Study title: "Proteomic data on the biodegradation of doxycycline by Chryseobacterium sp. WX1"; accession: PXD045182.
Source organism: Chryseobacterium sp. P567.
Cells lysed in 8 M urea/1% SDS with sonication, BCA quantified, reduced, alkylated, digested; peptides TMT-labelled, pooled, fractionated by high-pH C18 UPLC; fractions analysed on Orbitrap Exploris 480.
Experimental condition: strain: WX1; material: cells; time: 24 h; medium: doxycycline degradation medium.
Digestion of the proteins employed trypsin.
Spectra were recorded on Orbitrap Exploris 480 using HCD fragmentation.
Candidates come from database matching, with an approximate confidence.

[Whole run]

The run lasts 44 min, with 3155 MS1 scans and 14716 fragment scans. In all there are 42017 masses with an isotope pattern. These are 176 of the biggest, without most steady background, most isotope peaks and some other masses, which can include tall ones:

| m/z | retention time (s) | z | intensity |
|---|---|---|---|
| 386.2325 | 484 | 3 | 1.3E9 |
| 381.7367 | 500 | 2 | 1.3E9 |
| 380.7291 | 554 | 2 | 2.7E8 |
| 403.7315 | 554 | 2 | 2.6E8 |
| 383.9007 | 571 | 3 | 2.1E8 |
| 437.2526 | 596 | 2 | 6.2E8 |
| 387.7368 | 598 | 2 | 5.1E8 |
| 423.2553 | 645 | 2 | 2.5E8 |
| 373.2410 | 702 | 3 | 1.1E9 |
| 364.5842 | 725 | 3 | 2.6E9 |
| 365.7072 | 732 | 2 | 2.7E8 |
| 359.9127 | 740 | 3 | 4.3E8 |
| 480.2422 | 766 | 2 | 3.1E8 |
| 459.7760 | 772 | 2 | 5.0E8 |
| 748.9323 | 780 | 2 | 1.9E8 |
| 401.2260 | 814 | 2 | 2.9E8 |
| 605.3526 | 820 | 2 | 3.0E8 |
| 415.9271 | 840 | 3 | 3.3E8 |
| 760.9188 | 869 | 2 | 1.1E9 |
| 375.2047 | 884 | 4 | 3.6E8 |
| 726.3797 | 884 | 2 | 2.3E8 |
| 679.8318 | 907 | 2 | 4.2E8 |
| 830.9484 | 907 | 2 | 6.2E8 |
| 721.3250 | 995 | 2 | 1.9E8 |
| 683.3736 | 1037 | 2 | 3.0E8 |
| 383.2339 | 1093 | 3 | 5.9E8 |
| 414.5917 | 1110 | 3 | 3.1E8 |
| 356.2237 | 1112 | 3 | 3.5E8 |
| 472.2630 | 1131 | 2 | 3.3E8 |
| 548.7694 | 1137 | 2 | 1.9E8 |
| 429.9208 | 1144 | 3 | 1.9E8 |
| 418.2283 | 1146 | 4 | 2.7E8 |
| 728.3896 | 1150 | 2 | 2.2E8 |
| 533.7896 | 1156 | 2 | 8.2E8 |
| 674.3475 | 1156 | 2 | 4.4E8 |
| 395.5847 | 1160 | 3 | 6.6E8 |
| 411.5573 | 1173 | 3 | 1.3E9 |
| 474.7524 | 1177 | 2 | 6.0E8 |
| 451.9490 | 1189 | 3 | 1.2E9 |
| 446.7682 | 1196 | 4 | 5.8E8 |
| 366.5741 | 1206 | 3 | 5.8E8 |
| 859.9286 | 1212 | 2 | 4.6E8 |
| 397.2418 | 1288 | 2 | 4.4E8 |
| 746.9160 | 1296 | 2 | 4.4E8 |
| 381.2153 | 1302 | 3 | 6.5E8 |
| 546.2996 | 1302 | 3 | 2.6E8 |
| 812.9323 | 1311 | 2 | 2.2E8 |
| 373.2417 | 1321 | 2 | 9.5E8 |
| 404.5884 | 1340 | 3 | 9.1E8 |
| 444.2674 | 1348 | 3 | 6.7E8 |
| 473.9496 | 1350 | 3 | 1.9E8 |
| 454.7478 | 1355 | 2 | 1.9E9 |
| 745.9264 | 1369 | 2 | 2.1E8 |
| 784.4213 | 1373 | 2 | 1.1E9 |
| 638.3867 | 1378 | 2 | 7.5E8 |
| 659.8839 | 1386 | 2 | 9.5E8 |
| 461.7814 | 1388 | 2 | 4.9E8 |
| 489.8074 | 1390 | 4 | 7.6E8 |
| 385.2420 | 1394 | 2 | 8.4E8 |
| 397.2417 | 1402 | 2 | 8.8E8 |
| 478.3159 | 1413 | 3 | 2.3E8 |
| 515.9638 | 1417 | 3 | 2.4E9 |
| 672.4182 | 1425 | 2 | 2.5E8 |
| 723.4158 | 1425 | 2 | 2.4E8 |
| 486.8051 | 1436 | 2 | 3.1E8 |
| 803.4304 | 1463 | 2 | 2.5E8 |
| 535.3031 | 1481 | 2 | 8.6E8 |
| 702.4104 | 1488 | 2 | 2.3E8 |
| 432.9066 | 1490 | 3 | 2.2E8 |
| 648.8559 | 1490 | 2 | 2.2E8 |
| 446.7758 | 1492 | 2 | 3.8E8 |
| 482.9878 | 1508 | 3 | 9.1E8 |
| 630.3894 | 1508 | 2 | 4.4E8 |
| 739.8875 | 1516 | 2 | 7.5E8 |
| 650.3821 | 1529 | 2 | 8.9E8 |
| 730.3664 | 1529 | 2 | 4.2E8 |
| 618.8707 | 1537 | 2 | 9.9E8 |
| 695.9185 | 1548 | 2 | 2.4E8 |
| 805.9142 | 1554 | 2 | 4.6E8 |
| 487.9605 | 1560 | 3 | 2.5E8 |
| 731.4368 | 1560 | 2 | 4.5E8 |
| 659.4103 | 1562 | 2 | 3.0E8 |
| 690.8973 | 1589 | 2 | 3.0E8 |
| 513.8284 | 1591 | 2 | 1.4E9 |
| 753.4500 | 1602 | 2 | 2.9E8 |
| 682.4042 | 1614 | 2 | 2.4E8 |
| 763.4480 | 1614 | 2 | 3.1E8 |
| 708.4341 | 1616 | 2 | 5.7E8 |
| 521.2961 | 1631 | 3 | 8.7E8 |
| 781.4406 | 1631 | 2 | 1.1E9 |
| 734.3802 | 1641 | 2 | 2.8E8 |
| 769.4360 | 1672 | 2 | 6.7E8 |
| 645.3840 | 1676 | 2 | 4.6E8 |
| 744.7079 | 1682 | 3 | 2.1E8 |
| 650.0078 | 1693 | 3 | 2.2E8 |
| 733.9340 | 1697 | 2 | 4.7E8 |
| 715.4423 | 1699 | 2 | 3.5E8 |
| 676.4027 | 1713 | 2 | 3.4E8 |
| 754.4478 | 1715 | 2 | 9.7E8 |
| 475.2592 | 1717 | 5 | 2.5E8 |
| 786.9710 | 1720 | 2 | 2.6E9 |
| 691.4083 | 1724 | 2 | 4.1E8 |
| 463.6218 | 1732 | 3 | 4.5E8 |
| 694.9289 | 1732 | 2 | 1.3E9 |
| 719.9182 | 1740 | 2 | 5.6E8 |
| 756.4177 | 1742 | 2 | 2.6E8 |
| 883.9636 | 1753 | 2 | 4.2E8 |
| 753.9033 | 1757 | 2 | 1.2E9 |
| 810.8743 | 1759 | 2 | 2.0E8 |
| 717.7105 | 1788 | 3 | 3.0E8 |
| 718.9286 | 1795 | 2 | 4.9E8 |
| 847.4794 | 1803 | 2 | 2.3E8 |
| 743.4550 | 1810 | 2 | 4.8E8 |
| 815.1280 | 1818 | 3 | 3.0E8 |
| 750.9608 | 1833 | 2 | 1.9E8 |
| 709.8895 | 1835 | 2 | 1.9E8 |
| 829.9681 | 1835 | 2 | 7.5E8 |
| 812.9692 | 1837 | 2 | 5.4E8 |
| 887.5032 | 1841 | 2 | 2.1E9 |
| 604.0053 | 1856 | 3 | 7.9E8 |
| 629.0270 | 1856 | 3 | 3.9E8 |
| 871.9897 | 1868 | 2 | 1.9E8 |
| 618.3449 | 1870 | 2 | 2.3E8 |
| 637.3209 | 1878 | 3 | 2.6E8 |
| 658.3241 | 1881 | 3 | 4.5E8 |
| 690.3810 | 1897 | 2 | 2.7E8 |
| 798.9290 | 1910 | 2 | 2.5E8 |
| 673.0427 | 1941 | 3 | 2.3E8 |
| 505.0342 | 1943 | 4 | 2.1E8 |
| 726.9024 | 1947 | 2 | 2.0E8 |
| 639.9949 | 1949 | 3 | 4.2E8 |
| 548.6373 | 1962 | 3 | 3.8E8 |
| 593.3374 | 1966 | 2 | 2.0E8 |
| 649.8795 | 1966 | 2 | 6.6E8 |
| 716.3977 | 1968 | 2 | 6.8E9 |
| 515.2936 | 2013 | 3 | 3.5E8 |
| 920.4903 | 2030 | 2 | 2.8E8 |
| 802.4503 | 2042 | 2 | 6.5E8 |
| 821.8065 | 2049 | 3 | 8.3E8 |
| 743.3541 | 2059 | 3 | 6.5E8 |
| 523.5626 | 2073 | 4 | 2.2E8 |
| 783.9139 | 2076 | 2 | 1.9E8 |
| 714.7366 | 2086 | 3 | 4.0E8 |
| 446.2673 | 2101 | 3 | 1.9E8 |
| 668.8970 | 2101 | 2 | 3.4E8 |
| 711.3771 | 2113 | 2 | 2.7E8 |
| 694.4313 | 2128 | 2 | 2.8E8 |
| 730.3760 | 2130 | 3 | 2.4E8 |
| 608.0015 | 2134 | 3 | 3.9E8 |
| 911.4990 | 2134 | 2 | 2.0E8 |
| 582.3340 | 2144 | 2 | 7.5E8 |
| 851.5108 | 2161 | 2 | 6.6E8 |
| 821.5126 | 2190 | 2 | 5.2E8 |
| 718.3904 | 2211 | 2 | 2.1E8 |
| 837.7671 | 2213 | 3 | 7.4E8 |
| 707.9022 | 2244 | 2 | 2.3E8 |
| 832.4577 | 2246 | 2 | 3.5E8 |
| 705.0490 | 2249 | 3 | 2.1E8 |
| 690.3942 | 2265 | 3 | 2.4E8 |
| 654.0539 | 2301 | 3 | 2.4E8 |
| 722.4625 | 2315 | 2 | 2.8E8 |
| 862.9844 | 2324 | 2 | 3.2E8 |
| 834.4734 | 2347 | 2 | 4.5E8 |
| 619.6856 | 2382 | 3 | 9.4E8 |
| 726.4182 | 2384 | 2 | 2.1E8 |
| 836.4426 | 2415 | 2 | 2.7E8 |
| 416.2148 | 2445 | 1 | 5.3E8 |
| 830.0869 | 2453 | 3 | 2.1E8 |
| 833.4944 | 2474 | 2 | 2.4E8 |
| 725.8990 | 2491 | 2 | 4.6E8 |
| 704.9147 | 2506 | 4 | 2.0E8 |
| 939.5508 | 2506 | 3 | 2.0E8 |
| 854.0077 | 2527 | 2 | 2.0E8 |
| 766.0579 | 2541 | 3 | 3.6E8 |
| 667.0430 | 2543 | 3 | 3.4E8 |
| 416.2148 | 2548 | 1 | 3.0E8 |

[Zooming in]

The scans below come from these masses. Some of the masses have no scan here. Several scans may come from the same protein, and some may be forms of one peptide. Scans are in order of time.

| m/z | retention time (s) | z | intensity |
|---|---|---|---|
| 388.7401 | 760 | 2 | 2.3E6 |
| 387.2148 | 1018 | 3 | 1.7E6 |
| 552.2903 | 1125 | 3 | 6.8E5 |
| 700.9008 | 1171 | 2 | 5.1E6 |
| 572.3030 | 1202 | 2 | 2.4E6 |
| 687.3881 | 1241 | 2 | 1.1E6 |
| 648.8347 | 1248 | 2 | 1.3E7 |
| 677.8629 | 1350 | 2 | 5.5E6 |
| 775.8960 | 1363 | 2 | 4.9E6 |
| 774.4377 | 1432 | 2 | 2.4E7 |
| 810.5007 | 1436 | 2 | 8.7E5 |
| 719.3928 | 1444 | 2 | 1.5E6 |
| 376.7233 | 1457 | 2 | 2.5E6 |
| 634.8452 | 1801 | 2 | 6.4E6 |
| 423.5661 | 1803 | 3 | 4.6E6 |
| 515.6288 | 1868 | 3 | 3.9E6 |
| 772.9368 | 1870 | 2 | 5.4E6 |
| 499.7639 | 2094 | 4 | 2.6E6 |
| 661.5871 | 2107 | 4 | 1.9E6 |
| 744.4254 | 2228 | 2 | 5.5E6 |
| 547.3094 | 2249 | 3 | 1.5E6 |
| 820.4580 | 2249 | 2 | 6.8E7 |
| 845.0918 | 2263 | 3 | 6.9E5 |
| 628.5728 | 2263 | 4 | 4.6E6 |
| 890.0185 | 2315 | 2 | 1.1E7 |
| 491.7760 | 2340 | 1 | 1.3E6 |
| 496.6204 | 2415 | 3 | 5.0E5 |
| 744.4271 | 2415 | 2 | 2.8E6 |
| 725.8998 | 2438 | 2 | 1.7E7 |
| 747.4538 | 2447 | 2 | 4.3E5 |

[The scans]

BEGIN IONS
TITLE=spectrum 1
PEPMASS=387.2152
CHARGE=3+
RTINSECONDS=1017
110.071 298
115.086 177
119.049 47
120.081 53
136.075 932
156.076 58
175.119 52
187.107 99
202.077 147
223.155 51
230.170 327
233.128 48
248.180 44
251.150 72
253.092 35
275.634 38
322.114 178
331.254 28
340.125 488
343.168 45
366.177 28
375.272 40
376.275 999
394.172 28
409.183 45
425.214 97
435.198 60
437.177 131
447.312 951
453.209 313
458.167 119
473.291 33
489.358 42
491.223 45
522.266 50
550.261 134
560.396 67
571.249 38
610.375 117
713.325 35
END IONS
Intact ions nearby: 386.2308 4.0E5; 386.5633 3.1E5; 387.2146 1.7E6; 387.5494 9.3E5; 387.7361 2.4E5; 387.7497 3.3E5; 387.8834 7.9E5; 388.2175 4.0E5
Candidates, best first:
1. SDHLPYAK[TMT6plex] 0.98
Fragment matches: immonium H at 110.071; immonium Y at 136.075; HL-CO internal at 223.155; intact tag at 230.170; HL internal at 251.150; DH internal at 253.092; b_5++ at 275.634; b_3-H2O at 322.114; b_3 at 340.125; DHL internal at 366.177; y_1 at 376.275; a_4 at 425.214; b_4-H2O at 435.198; y_2 at 447.312; b_4 at 453.209; a_5 at 522.266; b_5 at 550.261; y_3 at 610.375; b_6 at 713.325

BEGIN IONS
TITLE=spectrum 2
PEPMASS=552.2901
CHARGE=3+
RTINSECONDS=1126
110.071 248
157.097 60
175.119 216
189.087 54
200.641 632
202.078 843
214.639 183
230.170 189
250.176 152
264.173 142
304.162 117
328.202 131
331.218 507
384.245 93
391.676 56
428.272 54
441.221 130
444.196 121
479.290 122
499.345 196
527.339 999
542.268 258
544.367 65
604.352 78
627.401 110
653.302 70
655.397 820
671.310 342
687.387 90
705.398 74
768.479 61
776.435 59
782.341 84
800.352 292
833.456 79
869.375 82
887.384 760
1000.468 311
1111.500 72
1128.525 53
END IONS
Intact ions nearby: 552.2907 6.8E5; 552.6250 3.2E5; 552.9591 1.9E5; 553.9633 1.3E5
Candidates, best first:
1. [TMT6plex]-TPVQLSEETHER 0.99
Fragment matches: immonium H at 110.071; y_1 at 175.119; intact tag at 230.170; y_2 at 304.162; b_1 at 331.218; y_6-H2O++ at 391.676; b_2 at 428.272; y_3 at 441.221; y_7++ at 444.196; a_3 at 499.345; b_3 at 527.339; y_4 at 542.268; a_4 at 627.401; y_5-H2O at 653.302; b_4 at 655.397; y_5 at 671.310; b_5 at 768.479; y_6-H2O at 782.341; y_6 at 800.352; y_7-H2O at 869.375; y_7 at 887.384; y_8 at 1000.468; y_9-NH3 at 1111.500; y_9 at 1128.525

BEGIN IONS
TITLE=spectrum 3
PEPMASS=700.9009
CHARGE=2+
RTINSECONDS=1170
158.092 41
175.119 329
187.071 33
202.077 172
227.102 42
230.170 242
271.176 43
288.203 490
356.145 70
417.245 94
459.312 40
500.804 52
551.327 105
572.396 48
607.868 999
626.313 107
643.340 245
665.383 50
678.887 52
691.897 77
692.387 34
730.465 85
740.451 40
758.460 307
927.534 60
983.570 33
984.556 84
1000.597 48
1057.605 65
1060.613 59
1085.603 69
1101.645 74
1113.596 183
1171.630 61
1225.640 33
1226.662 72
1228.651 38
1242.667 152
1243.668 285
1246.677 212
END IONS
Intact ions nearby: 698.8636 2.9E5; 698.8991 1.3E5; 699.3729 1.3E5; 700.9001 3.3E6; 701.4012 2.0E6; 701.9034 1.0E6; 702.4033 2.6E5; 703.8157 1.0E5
Candidates, best first:
1. ADITK[TMT6plex]PEELR 0.99
Fragment matches: y_1-NH3 at 158.092; y_1 at 175.119; b_2 at 187.071; PE internal at 227.102; intact tag at 230.170; y_2-NH3 at 271.176; y_2 at 288.203; PEE internal at 356.145; y_3 at 417.245; TK[TMT6plex] internal at 459.312; y_6++ at 500.804; y_7++ at 551.327; ITK[TMT6plex] internal at 572.396; y_8++ at 607.868; y_5-NH3 at 626.313; y_5 at 643.340; y_9++ at 665.383; prec-H2O++ at 691.897; prec-NH3++ at 692.387; a_5 at 730.465; b_5-H2O at 740.451; b_5 at 758.460; y_6-NH3 at 983.570; b_7 at 984.556; y_6 at 1000.597; a_8 at 1085.603; y_7 at 1101.645; b_8 at 1113.596

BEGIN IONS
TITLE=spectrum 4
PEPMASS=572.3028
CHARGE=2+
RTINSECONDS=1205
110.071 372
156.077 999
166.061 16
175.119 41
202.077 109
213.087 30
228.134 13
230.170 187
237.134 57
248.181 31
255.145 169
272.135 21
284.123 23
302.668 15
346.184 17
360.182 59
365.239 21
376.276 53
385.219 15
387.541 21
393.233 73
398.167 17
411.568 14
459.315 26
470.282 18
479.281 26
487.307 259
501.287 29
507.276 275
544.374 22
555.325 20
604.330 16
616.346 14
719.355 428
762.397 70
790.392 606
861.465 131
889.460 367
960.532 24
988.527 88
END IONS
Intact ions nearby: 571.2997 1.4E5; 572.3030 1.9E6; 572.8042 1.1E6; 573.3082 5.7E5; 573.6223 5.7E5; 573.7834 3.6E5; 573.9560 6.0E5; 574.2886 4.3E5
Candidates, best first:
1. [TMT6plex]-YNPDAVVH 0.99
Fragment matches: immonium H at 110.071; y_1 at 156.077; PD internal at 213.087; intact tag at 230.170; y_2-H2O at 237.134; y_2 at 255.145; PDA internal at 284.123; a_1 at 365.239; b_1 at 393.233; NPDA internal at 398.167; a_2 at 479.281; b_2 at 507.276; b_3 at 604.330; b_4 at 719.355; a_5 at 762.397; b_5 at 790.392; a_6 at 861.465; b_6 at 889.460; a_7 at 960.532; b_7 at 988.527

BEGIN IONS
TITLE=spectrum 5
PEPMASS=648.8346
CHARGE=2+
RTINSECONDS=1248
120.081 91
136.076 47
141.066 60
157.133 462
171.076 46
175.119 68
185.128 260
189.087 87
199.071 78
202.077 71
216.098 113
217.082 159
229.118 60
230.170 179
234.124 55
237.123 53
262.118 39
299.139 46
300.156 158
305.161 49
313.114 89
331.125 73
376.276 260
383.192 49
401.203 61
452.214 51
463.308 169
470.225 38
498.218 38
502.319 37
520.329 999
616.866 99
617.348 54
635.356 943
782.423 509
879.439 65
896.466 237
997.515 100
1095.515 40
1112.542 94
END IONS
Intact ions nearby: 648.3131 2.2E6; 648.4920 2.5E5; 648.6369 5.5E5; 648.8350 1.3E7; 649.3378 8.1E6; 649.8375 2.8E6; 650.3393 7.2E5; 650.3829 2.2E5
Candidates, best first:
1. ALDTNFDGSK[TMT6plex] 0.99
Fragment matches: immonium F at 120.081; a_2 at 157.133; b_2 at 185.128; DT-CO internal at 189.087; DT-H2O internal at 199.071; TN internal at 216.098; DT internal at 217.082; LD internal at 229.118; intact tag at 230.170; NF-CO internal at 234.124; NF internal at 262.118; b_3 at 300.156; DTN-H2O internal at 313.114; DTN internal at 331.125; y_1 at 376.276; b_4-H2O at 383.192; b_4 at 401.203; y_2 at 463.308; b_5-NH3 at 498.218; y_3-H2O at 502.319; y_3 at 520.329; y_4-H2O at 617.348; y_4 at 635.356; y_5 at 782.423; y_6-NH3 at 879.439; y_6 at 896.466; y_7 at 997.515; y_8-NH3 at 1095.515; y_8 at 1112.542

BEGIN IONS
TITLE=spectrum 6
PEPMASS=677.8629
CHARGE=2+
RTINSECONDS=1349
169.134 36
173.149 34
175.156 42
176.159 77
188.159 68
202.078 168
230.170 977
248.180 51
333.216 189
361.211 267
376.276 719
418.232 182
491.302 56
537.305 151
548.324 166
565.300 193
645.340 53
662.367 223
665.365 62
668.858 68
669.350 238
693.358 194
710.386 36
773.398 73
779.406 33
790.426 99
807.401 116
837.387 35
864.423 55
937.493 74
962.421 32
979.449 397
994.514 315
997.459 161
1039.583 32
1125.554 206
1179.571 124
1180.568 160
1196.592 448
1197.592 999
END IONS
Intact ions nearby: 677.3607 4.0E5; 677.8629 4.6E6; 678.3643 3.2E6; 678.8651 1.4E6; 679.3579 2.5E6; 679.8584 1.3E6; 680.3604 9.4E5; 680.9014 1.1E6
Candidates, best first:
1. [TMT6plex]-MGFQNGDK[TMT6plex] 0.99
Fragment matches: intact tag at 230.170; a_1 at 333.216; b_1 at 361.211; y_1 at 376.276; b_2 at 418.232; y_2 at 491.302; a_3 at 537.305; y_3 at 548.324; b_3 at 565.300; y_4-NH3 at 645.340; y_4 at 662.367; a_4 at 665.365; prec-H2O++ at 668.858; prec-NH3++ at 669.350; b_4 at 693.358; y_5-NH3 at 773.398; a_5 at 779.406; y_5 at 790.426; b_5 at 807.401; b_6 at 864.423; y_6 at 937.493; b_7-NH3 at 962.421; b_7 at 979.449; y_7 at 994.514

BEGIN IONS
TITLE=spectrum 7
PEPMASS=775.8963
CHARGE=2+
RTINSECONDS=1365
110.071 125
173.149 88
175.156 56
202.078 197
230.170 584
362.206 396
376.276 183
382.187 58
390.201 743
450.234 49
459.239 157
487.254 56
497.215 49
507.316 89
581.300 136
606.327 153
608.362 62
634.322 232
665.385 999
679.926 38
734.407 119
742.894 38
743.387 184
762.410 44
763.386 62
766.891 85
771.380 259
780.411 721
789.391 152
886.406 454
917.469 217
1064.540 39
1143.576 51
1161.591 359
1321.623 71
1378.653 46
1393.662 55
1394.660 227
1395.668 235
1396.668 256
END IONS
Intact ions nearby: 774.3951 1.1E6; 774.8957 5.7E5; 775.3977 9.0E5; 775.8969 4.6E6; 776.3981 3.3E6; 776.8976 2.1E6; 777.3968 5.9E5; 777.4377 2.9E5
Candidates, best first:
1. [TMT6plex]-C[Carbamidomethyl]PFHN[Deamidated]GTMK[TMT6plex] 0.99
Fragment matches: immonium H at 110.071; intact tag at 230.170; a_1 at 362.206; y_1 at 376.276; PFH internal at 382.187; b_1 at 390.201; y_6-H2O++ at 450.234; y_6++ at 459.239; b_2 at 487.254; PFHN[Deamidated] internal at 497.215; y_2 at 507.316; y_8++ at 581.300; a_3 at 606.327; y_3 at 608.362; b_3 at 634.322; y_4 at 665.385; a_4 at 743.387; y_5-NH3 at 763.386; prec-H2O++ at 766.891; b_4 at 771.380; y_5 at 780.411; b_5 at 886.406; y_6 at 917.469; y_7 at 1064.540; y_8-H2O at 1143.576; y_8 at 1161.591

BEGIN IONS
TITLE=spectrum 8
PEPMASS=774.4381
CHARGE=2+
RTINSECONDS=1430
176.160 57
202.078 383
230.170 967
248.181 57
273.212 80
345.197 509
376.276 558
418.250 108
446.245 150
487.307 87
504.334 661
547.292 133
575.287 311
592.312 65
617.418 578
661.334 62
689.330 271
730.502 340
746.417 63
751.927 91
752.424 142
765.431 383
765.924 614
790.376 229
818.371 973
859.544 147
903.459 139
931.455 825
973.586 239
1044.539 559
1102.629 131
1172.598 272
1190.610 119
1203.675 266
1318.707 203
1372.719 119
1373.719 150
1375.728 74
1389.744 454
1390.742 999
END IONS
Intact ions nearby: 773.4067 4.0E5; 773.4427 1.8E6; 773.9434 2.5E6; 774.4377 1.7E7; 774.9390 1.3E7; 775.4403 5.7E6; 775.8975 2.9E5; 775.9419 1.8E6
Candidates, best first:
1. [TMT6plex]-DTENEIIQK[TMT6plex] 0.99
Fragment matches: intact tag at 230.170; b_1 at 345.197; y_1 at 376.276; a_2 at 418.250; b_2 at 446.245; y_2-NH3 at 487.307; y_2 at 504.334; a_3 at 547.292; b_3 at 575.287; y_3 at 617.418; a_4 at 661.334; b_4 at 689.330; y_4 at 730.502; prec-H2O++ at 765.431; prec-NH3++ at 765.924; a_5 at 790.376; b_5 at 818.371; y_5 at 859.544; a_6 at 903.459; b_6 at 931.455; y_6 at 973.586; b_7 at 1044.539; y_7 at 1102.629; b_8 at 1172.598; y_8 at 1203.675

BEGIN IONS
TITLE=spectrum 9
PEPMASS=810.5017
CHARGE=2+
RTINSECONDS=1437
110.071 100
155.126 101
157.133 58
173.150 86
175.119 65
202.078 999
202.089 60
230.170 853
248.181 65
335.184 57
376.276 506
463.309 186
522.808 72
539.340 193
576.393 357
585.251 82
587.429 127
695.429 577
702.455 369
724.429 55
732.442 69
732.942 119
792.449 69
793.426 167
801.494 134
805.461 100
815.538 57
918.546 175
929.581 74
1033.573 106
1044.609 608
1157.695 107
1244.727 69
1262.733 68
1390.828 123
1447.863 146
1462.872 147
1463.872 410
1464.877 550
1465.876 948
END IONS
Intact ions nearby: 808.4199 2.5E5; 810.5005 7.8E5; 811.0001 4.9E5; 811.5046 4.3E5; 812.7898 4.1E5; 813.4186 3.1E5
Candidates, best first:
1. [TMT6plex]-K[TMT6plex]DLNDISK[TMT6plex] 0.99
Fragment matches: intact tag at 230.170; y_1 at 376.276; y_2 at 463.309; b_5++ at 522.808; y_3 at 576.393; b_1 at 587.429; b_2 at 702.455; prec-H2O++ at 801.494; y_5 at 805.461; b_3 at 815.538; y_6 at 918.546; b_4 at 929.581; y_7 at 1033.573; b_5 at 1044.609; b_6 at 1157.695; b_7 at 1244.727

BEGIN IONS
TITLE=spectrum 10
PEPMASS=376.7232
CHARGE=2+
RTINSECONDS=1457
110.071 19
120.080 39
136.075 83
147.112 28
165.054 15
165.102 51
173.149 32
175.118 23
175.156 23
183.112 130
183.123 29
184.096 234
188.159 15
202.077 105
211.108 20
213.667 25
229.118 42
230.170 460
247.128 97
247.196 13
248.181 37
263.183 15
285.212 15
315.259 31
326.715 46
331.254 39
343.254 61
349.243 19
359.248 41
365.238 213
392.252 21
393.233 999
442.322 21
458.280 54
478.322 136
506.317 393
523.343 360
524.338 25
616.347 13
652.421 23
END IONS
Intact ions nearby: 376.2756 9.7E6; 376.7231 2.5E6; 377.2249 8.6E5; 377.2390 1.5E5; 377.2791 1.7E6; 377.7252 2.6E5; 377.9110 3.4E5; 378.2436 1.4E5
Candidates, best first: not identified

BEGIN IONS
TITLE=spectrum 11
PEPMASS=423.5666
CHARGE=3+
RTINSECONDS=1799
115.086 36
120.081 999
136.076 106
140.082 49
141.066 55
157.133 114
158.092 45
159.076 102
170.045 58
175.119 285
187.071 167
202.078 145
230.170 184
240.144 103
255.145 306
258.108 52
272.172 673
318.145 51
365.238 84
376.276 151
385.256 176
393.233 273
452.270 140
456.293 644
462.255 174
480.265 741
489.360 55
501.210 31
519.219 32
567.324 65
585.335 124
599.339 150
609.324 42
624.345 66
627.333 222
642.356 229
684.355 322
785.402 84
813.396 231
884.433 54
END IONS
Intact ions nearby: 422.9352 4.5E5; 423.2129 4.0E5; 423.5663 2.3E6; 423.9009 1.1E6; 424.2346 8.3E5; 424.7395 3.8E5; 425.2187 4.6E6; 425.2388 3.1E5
Candidates, best first:
1. [TMT6plex]-YSFGEAIPR 0.99
Fragment matches: immonium F at 120.081; immonium Y at 136.076; y_1-NH3 at 158.092; GE-CO internal at 159.076; y_1 at 175.119; GE internal at 187.071; intact tag at 230.170; y_2-NH3 at 255.145; GEA internal at 258.108; y_2 at 272.172; a_1 at 365.238; y_3 at 385.256; b_1 at 393.233; a_2 at 452.270; y_4 at 456.293; b_2-H2O at 462.255; b_2 at 480.265; y_5-H2O at 567.324; y_5 at 585.335; a_3 at 599.339; b_3-H2O at 609.324; y_6-H2O at 624.345; b_3 at 627.333; y_6 at 642.356; b_4 at 684.355; a_5 at 785.402; b_5 at 813.396; b_6 at 884.433

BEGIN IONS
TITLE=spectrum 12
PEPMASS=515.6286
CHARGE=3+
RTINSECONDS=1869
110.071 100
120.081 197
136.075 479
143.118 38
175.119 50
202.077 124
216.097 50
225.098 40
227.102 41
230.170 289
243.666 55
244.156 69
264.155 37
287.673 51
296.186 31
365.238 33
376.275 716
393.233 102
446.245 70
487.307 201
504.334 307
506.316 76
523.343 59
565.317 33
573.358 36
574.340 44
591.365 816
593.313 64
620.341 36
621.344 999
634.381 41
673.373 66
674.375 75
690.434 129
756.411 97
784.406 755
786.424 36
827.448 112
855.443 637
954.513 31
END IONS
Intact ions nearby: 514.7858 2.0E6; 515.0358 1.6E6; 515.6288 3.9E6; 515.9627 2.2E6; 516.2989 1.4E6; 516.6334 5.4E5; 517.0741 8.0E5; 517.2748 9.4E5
Candidates, best first:
1. [TMT6plex]-YLDYAVSQK[TMT6plex] 0.99
Fragment matches: immonium Y at 136.075; SQ internal at 216.097; intact tag at 230.170; y_2-NH3++ at 244.156; y_3-NH3++ at 287.673; y_3++ at 296.186; a_1 at 365.238; y_1 at 376.275; b_1 at 393.233; y_2-NH3 at 487.307; y_2 at 504.334; b_2 at 506.316; y_3-H2O at 573.358; y_3-NH3 at 574.340; y_3 at 591.365; b_3 at 621.344; y_4 at 690.434; a_4 at 756.411; b_4 at 784.406; a_5 at 827.448; b_5 at 855.443; b_6 at 954.513

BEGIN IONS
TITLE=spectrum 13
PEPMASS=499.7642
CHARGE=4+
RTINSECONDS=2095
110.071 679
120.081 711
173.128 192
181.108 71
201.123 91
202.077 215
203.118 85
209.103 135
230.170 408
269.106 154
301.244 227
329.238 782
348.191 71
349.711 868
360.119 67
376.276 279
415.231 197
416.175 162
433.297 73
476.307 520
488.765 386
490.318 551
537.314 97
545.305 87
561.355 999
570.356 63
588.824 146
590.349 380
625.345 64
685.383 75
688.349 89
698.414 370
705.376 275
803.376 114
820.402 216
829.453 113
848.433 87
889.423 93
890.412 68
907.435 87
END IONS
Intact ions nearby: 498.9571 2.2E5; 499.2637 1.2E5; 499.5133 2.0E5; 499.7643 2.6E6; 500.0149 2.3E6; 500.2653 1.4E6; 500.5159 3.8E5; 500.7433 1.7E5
Candidates, best first:
1. [TMT6plex]-VFNDDSIFMHANK[TMT6plex] 0.99
Fragment matches: immonium H at 110.071; immonium F at 120.081; SI-CO internal at 173.128; HA-CO internal at 181.108; SI internal at 201.123; HA internal at 209.103; intact tag at 230.170; MH internal at 269.106; a_1 at 301.244; b_1 at 329.238; SIF internal at 348.191; y_4++ at 349.711; y_1 at 376.276; y_5++ at 415.231; FMH internal at 416.175; b_2 at 476.307; y_6++ at 488.765; y_2 at 490.318; y_7++ at 545.305; y_3 at 561.355; y_8++ at 588.824; b_3 at 590.349; b_4-NH3 at 688.349; y_4 at 698.414; b_4 at 705.376; b_5-NH3 at 803.376; b_5 at 820.402; y_5 at 829.453; b_6-H2O at 889.423; b_6-NH3 at 890.412; b_6 at 907.435

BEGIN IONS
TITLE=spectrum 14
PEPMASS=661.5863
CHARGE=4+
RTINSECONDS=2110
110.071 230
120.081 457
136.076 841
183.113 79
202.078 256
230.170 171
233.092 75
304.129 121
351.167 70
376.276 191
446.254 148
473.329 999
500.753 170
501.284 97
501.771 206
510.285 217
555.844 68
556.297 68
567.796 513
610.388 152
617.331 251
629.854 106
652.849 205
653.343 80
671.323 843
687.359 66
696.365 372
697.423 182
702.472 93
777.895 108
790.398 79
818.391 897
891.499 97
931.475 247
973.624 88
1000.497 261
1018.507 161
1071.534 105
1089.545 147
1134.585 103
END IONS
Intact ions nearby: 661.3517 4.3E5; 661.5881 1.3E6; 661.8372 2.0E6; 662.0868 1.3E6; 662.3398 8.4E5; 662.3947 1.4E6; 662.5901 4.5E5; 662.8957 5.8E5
Candidates, best first:
1. [TMT6plex]-YYDFLSAYSAVN[Deamidated]QGHSHPK[TMT6plex] 0.95
Fragment matches: immonium H at 110.071; immonium F at 120.081; immonium Y at 136.076; intact tag at 230.170; y_1 at 376.276; y_6++ at 446.254; y_2 at 473.329; y_7-NH3++ at 501.771; y_7++ at 510.285; b_2 at 556.297; y_8++ at 567.796; y_3 at 610.388; y_9++ at 617.331; y_10++ at 652.849; b_3 at 671.323; y_11-H2O++ at 687.359; y_11++ at 696.365; y_4 at 697.423; y_12++ at 777.895; a_4 at 790.398; b_4 at 818.391; y_6 at 891.499; b_5 at 931.475; b_6-H2O at 1000.497; b_6 at 1018.507; b_7-H2O at 1071.534; b_7 at 1089.545; y_8 at 1134.585

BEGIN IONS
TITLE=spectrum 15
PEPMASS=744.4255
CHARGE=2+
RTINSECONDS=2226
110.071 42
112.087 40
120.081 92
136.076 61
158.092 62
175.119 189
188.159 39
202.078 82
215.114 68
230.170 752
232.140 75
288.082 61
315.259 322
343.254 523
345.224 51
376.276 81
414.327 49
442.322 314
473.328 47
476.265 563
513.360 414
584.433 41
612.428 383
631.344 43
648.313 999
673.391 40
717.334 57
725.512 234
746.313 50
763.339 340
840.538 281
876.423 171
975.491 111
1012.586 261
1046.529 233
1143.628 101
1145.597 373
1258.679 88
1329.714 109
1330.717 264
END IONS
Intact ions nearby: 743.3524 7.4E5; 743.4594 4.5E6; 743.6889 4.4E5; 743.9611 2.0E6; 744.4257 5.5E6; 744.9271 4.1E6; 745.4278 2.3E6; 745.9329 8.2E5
Candidates, best first:
1. [TMT6plex]-IVAVLN[Deamidated]GDMIGR 0.99
Fragment matches: immonium R-NH3 at 112.087; y_1-NH3 at 158.092; y_1 at 175.119; y_2-NH3 at 215.114; intact tag at 230.170; y_2 at 232.140; N[Deamidated]GD internal at 288.082; a_1 at 315.259; b_1 at 343.254; y_3 at 345.224; a_2 at 414.327; b_2 at 442.322; y_4 at 476.265; b_3 at 513.360; a_4 at 584.433; b_4 at 612.428; y_6 at 648.313; b_5 at 725.512; y_7-NH3 at 746.313; y_7 at 763.339; b_6 at 840.538; y_8 at 876.423; y_9 at 975.491; b_8 at 1012.586; y_10 at 1046.529; b_9 at 1143.628; y_11 at 1145.597

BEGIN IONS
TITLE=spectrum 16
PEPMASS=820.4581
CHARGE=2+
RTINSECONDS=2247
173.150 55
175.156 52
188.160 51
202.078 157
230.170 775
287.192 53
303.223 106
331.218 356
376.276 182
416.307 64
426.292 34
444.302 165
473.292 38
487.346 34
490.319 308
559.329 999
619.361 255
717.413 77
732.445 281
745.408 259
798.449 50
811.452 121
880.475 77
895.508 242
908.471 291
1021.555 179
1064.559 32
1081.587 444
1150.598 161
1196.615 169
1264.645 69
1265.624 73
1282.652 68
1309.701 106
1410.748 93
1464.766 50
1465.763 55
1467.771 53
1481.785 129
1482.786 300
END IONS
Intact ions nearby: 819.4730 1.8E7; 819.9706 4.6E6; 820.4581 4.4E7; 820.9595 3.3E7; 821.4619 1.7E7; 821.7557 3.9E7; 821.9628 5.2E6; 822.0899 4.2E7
Candidates, best first:
1. [TMT6plex]-TIDWYLENK[TMT6plex] 0.99
Fragment matches: intact tag at 230.170; a_1 at 303.223; b_1 at 331.218; y_1 at 376.276; a_2 at 416.307; b_2-H2O at 426.292; b_2 at 444.302; y_2-NH3 at 473.292; y_2 at 490.319; b_3 at 559.329; y_3 at 619.361; a_4 at 717.413; y_4 at 732.445; b_4 at 745.408; prec-H2O++ at 811.452; a_5 at 880.475; y_5 at 895.508; b_5 at 908.471; b_6 at 1021.555; y_6-NH3 at 1064.559; y_6 at 1081.587; b_7 at 1150.598; y_7 at 1196.615; b_8 at 1264.645; y_8 at 1309.701

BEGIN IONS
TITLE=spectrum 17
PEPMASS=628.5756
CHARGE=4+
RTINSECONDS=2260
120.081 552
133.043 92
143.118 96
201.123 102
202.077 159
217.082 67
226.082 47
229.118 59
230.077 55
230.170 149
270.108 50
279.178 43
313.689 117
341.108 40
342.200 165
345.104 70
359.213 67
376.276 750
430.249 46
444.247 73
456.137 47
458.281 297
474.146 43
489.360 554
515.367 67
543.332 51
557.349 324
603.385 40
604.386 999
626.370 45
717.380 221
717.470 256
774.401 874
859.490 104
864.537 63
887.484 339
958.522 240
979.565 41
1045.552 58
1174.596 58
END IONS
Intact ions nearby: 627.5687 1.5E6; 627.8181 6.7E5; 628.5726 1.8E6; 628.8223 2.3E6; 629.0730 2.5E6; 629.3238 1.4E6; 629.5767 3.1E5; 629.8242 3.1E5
Candidates, best first:
1. [TMT6plex]-EVVC[Carbamidomethyl]GIASEENDDFIDIK[TMT6plex] 0.99
Fragment matches: immonium F at 120.081; immonium C(cam) at 133.043; ID-CO internal at 201.123; SE internal at 217.082; ID internal at 229.118; ND internal at 230.077; intact tag at 230.170; IDI internal at 342.200; NDD internal at 345.104; b_1 at 359.213; y_1 at 376.276; b_2 at 458.281; ENDD internal at 474.146; y_2 at 489.360; b_3 at 557.349; y_3 at 604.386; b_4 at 717.380; y_4 at 717.470; b_5 at 774.401; a_6 at 859.490; y_5 at 864.537; b_6 at 887.484; b_7 at 958.522; y_6 at 979.565; b_8 at 1045.552; b_9 at 1174.596

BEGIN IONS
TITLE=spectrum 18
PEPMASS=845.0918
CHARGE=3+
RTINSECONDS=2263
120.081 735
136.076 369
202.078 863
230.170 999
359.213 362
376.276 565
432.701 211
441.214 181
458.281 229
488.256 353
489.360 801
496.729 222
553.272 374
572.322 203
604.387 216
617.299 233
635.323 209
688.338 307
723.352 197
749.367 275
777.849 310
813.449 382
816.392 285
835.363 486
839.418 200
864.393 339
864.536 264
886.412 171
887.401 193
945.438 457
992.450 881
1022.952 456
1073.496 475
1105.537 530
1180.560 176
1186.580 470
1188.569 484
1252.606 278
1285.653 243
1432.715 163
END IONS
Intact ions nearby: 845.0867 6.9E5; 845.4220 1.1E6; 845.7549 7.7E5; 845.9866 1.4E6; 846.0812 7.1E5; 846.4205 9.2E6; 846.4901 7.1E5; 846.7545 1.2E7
Candidates, best first:
1. [TMT6plex]-EVVC[Carbamidomethyl]GIASEENDDFIDIK[TMT6plex], carrying a sodium ion in place of a proton (+21.982 Da) at an undetermined site 0.40
Fragment matches: immonium F at 120.081; intact tag at 230.170; b_1 at 359.213; y_1 at 376.276; b_2 at 458.281; y_2 at 489.360; y_3 at 604.387; prec-NH3+++ at 839.418; y_5 at 864.536

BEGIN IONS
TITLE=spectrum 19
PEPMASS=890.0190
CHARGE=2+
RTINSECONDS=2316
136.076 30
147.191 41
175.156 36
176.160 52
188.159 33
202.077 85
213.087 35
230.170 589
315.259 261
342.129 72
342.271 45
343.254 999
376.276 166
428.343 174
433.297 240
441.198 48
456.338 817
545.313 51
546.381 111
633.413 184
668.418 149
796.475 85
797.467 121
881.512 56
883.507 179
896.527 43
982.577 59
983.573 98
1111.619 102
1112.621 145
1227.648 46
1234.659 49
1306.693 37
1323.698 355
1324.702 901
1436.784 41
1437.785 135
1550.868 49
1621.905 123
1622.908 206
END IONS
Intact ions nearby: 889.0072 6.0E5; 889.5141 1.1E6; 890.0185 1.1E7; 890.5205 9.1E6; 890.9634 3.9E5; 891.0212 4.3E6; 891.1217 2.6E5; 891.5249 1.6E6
Candidates, best first:
1. [TMT6plex]-LIPDEVSYSLGK[TMT6plex] 0.99
Fragment matches: immonium Y at 136.076; PD internal at 213.087; intact tag at 230.170; a_1 at 315.259; PDE internal at 342.129; b_1 at 343.254; y_1 at 376.276; a_2 at 428.343; y_2 at 433.297; PDEV internal at 441.198; b_2 at 456.338; y_3 at 546.381; y_4 at 633.413; b_4 at 668.418; y_5 at 796.475; b_5 at 797.467; prec-NH3++ at 881.512; y_6 at 883.507; b_6 at 896.527; y_7 at 982.577; y_8 at 1111.619; y_10 at 1323.698; y_11 at 1436.784

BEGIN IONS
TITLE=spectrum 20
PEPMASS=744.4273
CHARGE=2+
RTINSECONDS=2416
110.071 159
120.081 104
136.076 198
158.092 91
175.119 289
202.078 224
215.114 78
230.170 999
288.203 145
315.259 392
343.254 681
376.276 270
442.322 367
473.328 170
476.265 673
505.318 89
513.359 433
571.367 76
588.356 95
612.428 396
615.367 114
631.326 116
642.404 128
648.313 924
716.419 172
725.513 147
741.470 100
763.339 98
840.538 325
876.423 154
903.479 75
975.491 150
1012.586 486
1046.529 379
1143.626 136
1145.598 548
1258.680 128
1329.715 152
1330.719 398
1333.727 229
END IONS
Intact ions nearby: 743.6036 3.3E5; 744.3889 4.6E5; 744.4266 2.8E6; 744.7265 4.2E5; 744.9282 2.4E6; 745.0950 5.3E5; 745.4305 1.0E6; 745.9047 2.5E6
The same precursor as scan 15, but 3 min later. Shared peaks include that scan's y_1, y_4, y_6, y_7, y_8, y_9, y_10 and y_11.
Candidates, best first:
1. [TMT6plex]-IVAVLN[Deamidated]GDMIGR 0.99
Fragment matches: y_1-NH3 at 158.092; y_1 at 175.119; y_2-NH3 at 215.114; intact tag at 230.170; a_1 at 315.259; b_1 at 343.254; b_2 at 442.322; y_4 at 476.265; b_3 at 513.359; b_4 at 612.428; y_6 at 648.313; b_5 at 725.513; y_7 at 763.339; b_6 at 840.538; y_8 at 876.423; y_9 at 975.491; b_8 at 1012.586; y_10 at 1046.529; b_9 at 1143.626; y_11 at 1145.598

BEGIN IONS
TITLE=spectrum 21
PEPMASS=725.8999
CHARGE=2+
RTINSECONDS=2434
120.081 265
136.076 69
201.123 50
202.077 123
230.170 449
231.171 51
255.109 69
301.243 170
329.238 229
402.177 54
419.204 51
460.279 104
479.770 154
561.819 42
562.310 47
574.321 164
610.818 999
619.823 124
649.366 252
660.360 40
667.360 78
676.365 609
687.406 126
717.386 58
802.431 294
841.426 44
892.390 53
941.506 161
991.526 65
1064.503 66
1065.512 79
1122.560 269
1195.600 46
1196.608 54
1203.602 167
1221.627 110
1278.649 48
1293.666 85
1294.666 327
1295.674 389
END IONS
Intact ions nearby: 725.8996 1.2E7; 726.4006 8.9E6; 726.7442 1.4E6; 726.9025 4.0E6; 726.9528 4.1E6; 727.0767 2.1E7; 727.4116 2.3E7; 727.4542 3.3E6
Candidates, best first:
1. [TMT6plex]-VMNLDRFDLV 0.99
Fragment matches: immonium F at 120.081; intact tag at 230.170; y_2 at 231.171; a_1 at 301.243; b_1 at 329.238; DRF internal at 419.204; b_2 at 460.279; b_6++ at 479.770; b_3 at 574.321; b_8++ at 610.818; y_5 at 649.366; b_9++ at 667.360; b_4 at 687.406; prec-NH3++ at 717.386; b_5 at 802.431; b_6-NH3 at 941.506; y_8 at 991.526; y_9 at 1122.560; b_8-NH3 at 1203.602

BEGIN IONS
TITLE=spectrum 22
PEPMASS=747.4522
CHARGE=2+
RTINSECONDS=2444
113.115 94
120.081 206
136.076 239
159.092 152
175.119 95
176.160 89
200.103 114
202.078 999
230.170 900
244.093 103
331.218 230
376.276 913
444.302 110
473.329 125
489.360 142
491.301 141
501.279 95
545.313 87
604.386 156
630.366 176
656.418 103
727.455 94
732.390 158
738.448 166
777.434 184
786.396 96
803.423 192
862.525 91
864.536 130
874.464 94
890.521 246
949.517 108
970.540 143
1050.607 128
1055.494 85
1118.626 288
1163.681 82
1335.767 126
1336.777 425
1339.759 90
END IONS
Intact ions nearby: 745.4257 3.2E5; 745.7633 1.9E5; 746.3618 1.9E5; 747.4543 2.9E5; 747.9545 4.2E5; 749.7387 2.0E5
Candidates, best first:
1. [TMT6plex]-TLGEFLIDK[TMT6plex] 0.70
2. [TMT6plex]-TLGEFIIDK[TMT6plex] 0.30
Fragment matches for the first candidate: immonium F at 120.081; intact tag at 230.170; b_1 at 331.218; y_1 at 376.276; b_2 at 444.302; a_3 at 473.329; y_2 at 491.301; y_3 at 604.386; b_4 at 630.366; prec-H2O++ at 738.448; b_5 at 777.434; a_6 at 862.525; y_5 at 864.536; b_6 at 890.521; y_7 at 1050.607; b_8 at 1118.626; y_8 at 1163.681

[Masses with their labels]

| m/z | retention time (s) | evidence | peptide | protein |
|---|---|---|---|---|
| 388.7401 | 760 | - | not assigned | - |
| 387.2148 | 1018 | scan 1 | SDHLPYAK[TMT6plex] | M20/M25/M40 family metallo-hydrolase (A0A411DQG1) |
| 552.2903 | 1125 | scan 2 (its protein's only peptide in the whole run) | [TMT6plex]-TPVQLSEETHER | DUF4173 domain-containing protein (A0AAD0YWA8) (rests on one peptide) |
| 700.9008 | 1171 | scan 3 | ADITK[TMT6plex]PEELR | rfbB |
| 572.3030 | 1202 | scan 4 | [TMT6plex]-YNPDAVVH | rfbB |
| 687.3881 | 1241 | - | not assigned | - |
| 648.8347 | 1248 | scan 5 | ALDTNFDGSK[TMT6plex] | katG |
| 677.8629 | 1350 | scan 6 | [TMT6plex]-MGFQNGDK[TMT6plex] | rseP |
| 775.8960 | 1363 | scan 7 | [TMT6plex]-C[Carbamidomethyl]PFHN[Deamidated]GTMK[TMT6plex] | katG |
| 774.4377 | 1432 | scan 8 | [TMT6plex]-DTENEIIQK[TMT6plex] | 3'-5' exonuclease (A0A1Z3W5R7) |
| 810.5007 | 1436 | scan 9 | [TMT6plex]-K[TMT6plex]DLNDISK[TMT6plex] | katG |
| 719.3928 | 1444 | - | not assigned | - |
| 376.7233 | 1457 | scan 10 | not assigned | - |
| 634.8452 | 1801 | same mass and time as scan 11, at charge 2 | [TMT6plex]-YSFGEAIPR | rseP |
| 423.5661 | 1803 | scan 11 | [TMT6plex]-YSFGEAIPR | rseP |
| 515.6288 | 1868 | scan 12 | [TMT6plex]-YLDYAVSQK[TMT6plex] | histidine kinase (A0A411DHV0) |
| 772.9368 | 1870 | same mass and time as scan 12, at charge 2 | [TMT6plex]-YLDYAVSQK[TMT6plex] | histidine kinase (A0A411DHV0) |
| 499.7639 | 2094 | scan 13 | [TMT6plex]-VFNDDSIFMHANK[TMT6plex] | histidine kinase (A0A411DHV0) |
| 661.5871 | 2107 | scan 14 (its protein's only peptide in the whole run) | [TMT6plex]-YYDFLSAYSAVN[Deamidated]QGHSHPK[TMT6plex] | rocD (rests on one peptide) |
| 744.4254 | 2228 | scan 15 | [TMT6plex]-IVAVLN[Deamidated]GDMIGR | M20/M25/M40 family metallo-hydrolase (A0A411DQG1) |
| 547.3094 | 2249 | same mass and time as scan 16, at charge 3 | [TMT6plex]-TIDWYLENK[TMT6plex] | rfbB |
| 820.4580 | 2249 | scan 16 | [TMT6plex]-TIDWYLENK[TMT6plex] | rfbB |
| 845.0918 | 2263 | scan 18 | [TMT6plex]-EVVC[Carbamidomethyl]GIASEENDDFIDIK[TMT6plex] and a sodium ion in place of a proton (+21.982 Da), position not fixed by the fragments (only a guess) | fbp, if the peptide is right |
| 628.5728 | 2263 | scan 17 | [TMT6plex]-EVVC[Carbamidomethyl]GIASEENDDFIDIK[TMT6plex] | fbp |
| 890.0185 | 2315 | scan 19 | [TMT6plex]-LIPDEVSYSLGK[TMT6plex] | 3'-5' exonuclease (A0A1Z3W5R7) |
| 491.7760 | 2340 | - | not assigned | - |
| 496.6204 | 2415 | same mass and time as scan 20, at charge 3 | [TMT6plex]-IVAVLN[Deamidated]GDMIGR | M20/M25/M40 family metallo-hydrolase (A0A411DQG1) |
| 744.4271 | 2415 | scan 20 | [TMT6plex]-IVAVLN[Deamidated]GDMIGR | M20/M25/M40 family metallo-hydrolase (A0A411DQG1) |
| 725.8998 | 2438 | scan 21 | [TMT6plex]-VMNLDRFDLV | katG |
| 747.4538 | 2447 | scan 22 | [TMT6plex]-TLGEFLIDK[TMT6plex] (I or L uncertain) | fbp |

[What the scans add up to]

- Scans 1, 15 and 20: 2 peptides of M20/M25/M40 family metallo-hydrolase (EU348_16010, A0A411DQG1, Chryseobacterium indologenes). These scans cover residues 355-366 and 420-427 of its 489 residues.
- Scans 3, 4 and 16: 3 peptides of dTDP-glucose 4,6-dehydratase (rfbB, A0AAJ1VJY9, Chryseobacterium gambrini). These scans cover residues 59-68, 74-81 and 331-339 of its 359 residues.
- Scans 5, 7, 9 and 21: 4 peptides of Catalase-peroxidase (katG, A0A411DK29, Chryseobacterium indologenes). These scans cover residues 3-19, 651-660 and 750-759 of its 759 residues.
- Scans 6 and 11: 2 peptides of Zinc metalloprotease (rseP, A0A411DPE6, Chryseobacterium indologenes). These scans cover residues 196-203 and 355-363 of its 496 residues.
- Scans 8 and 19: 2 peptides of 3'-5' exonuclease (EG352_14140, A0A1Z3W5R7, Chryseobacterium indologenes). These scans cover residues 120-131 and 164-172 of its 407 residues.
- Scans 12 and 13: 2 peptides of histidine kinase (EU348_01795, A0A411DHV0, Chryseobacterium indologenes). These scans cover residues 60-68 and 357-369 of its 484 residues.
- Scans 17 and 22: 2 peptides of Fructose-1,6-bisphosphatase class 1 (fbp, A0A411DJ07, Chryseobacterium indologenes). These scans cover residues 8-16 and 86-103 of its 338 residues. Scan 18 may belong here too.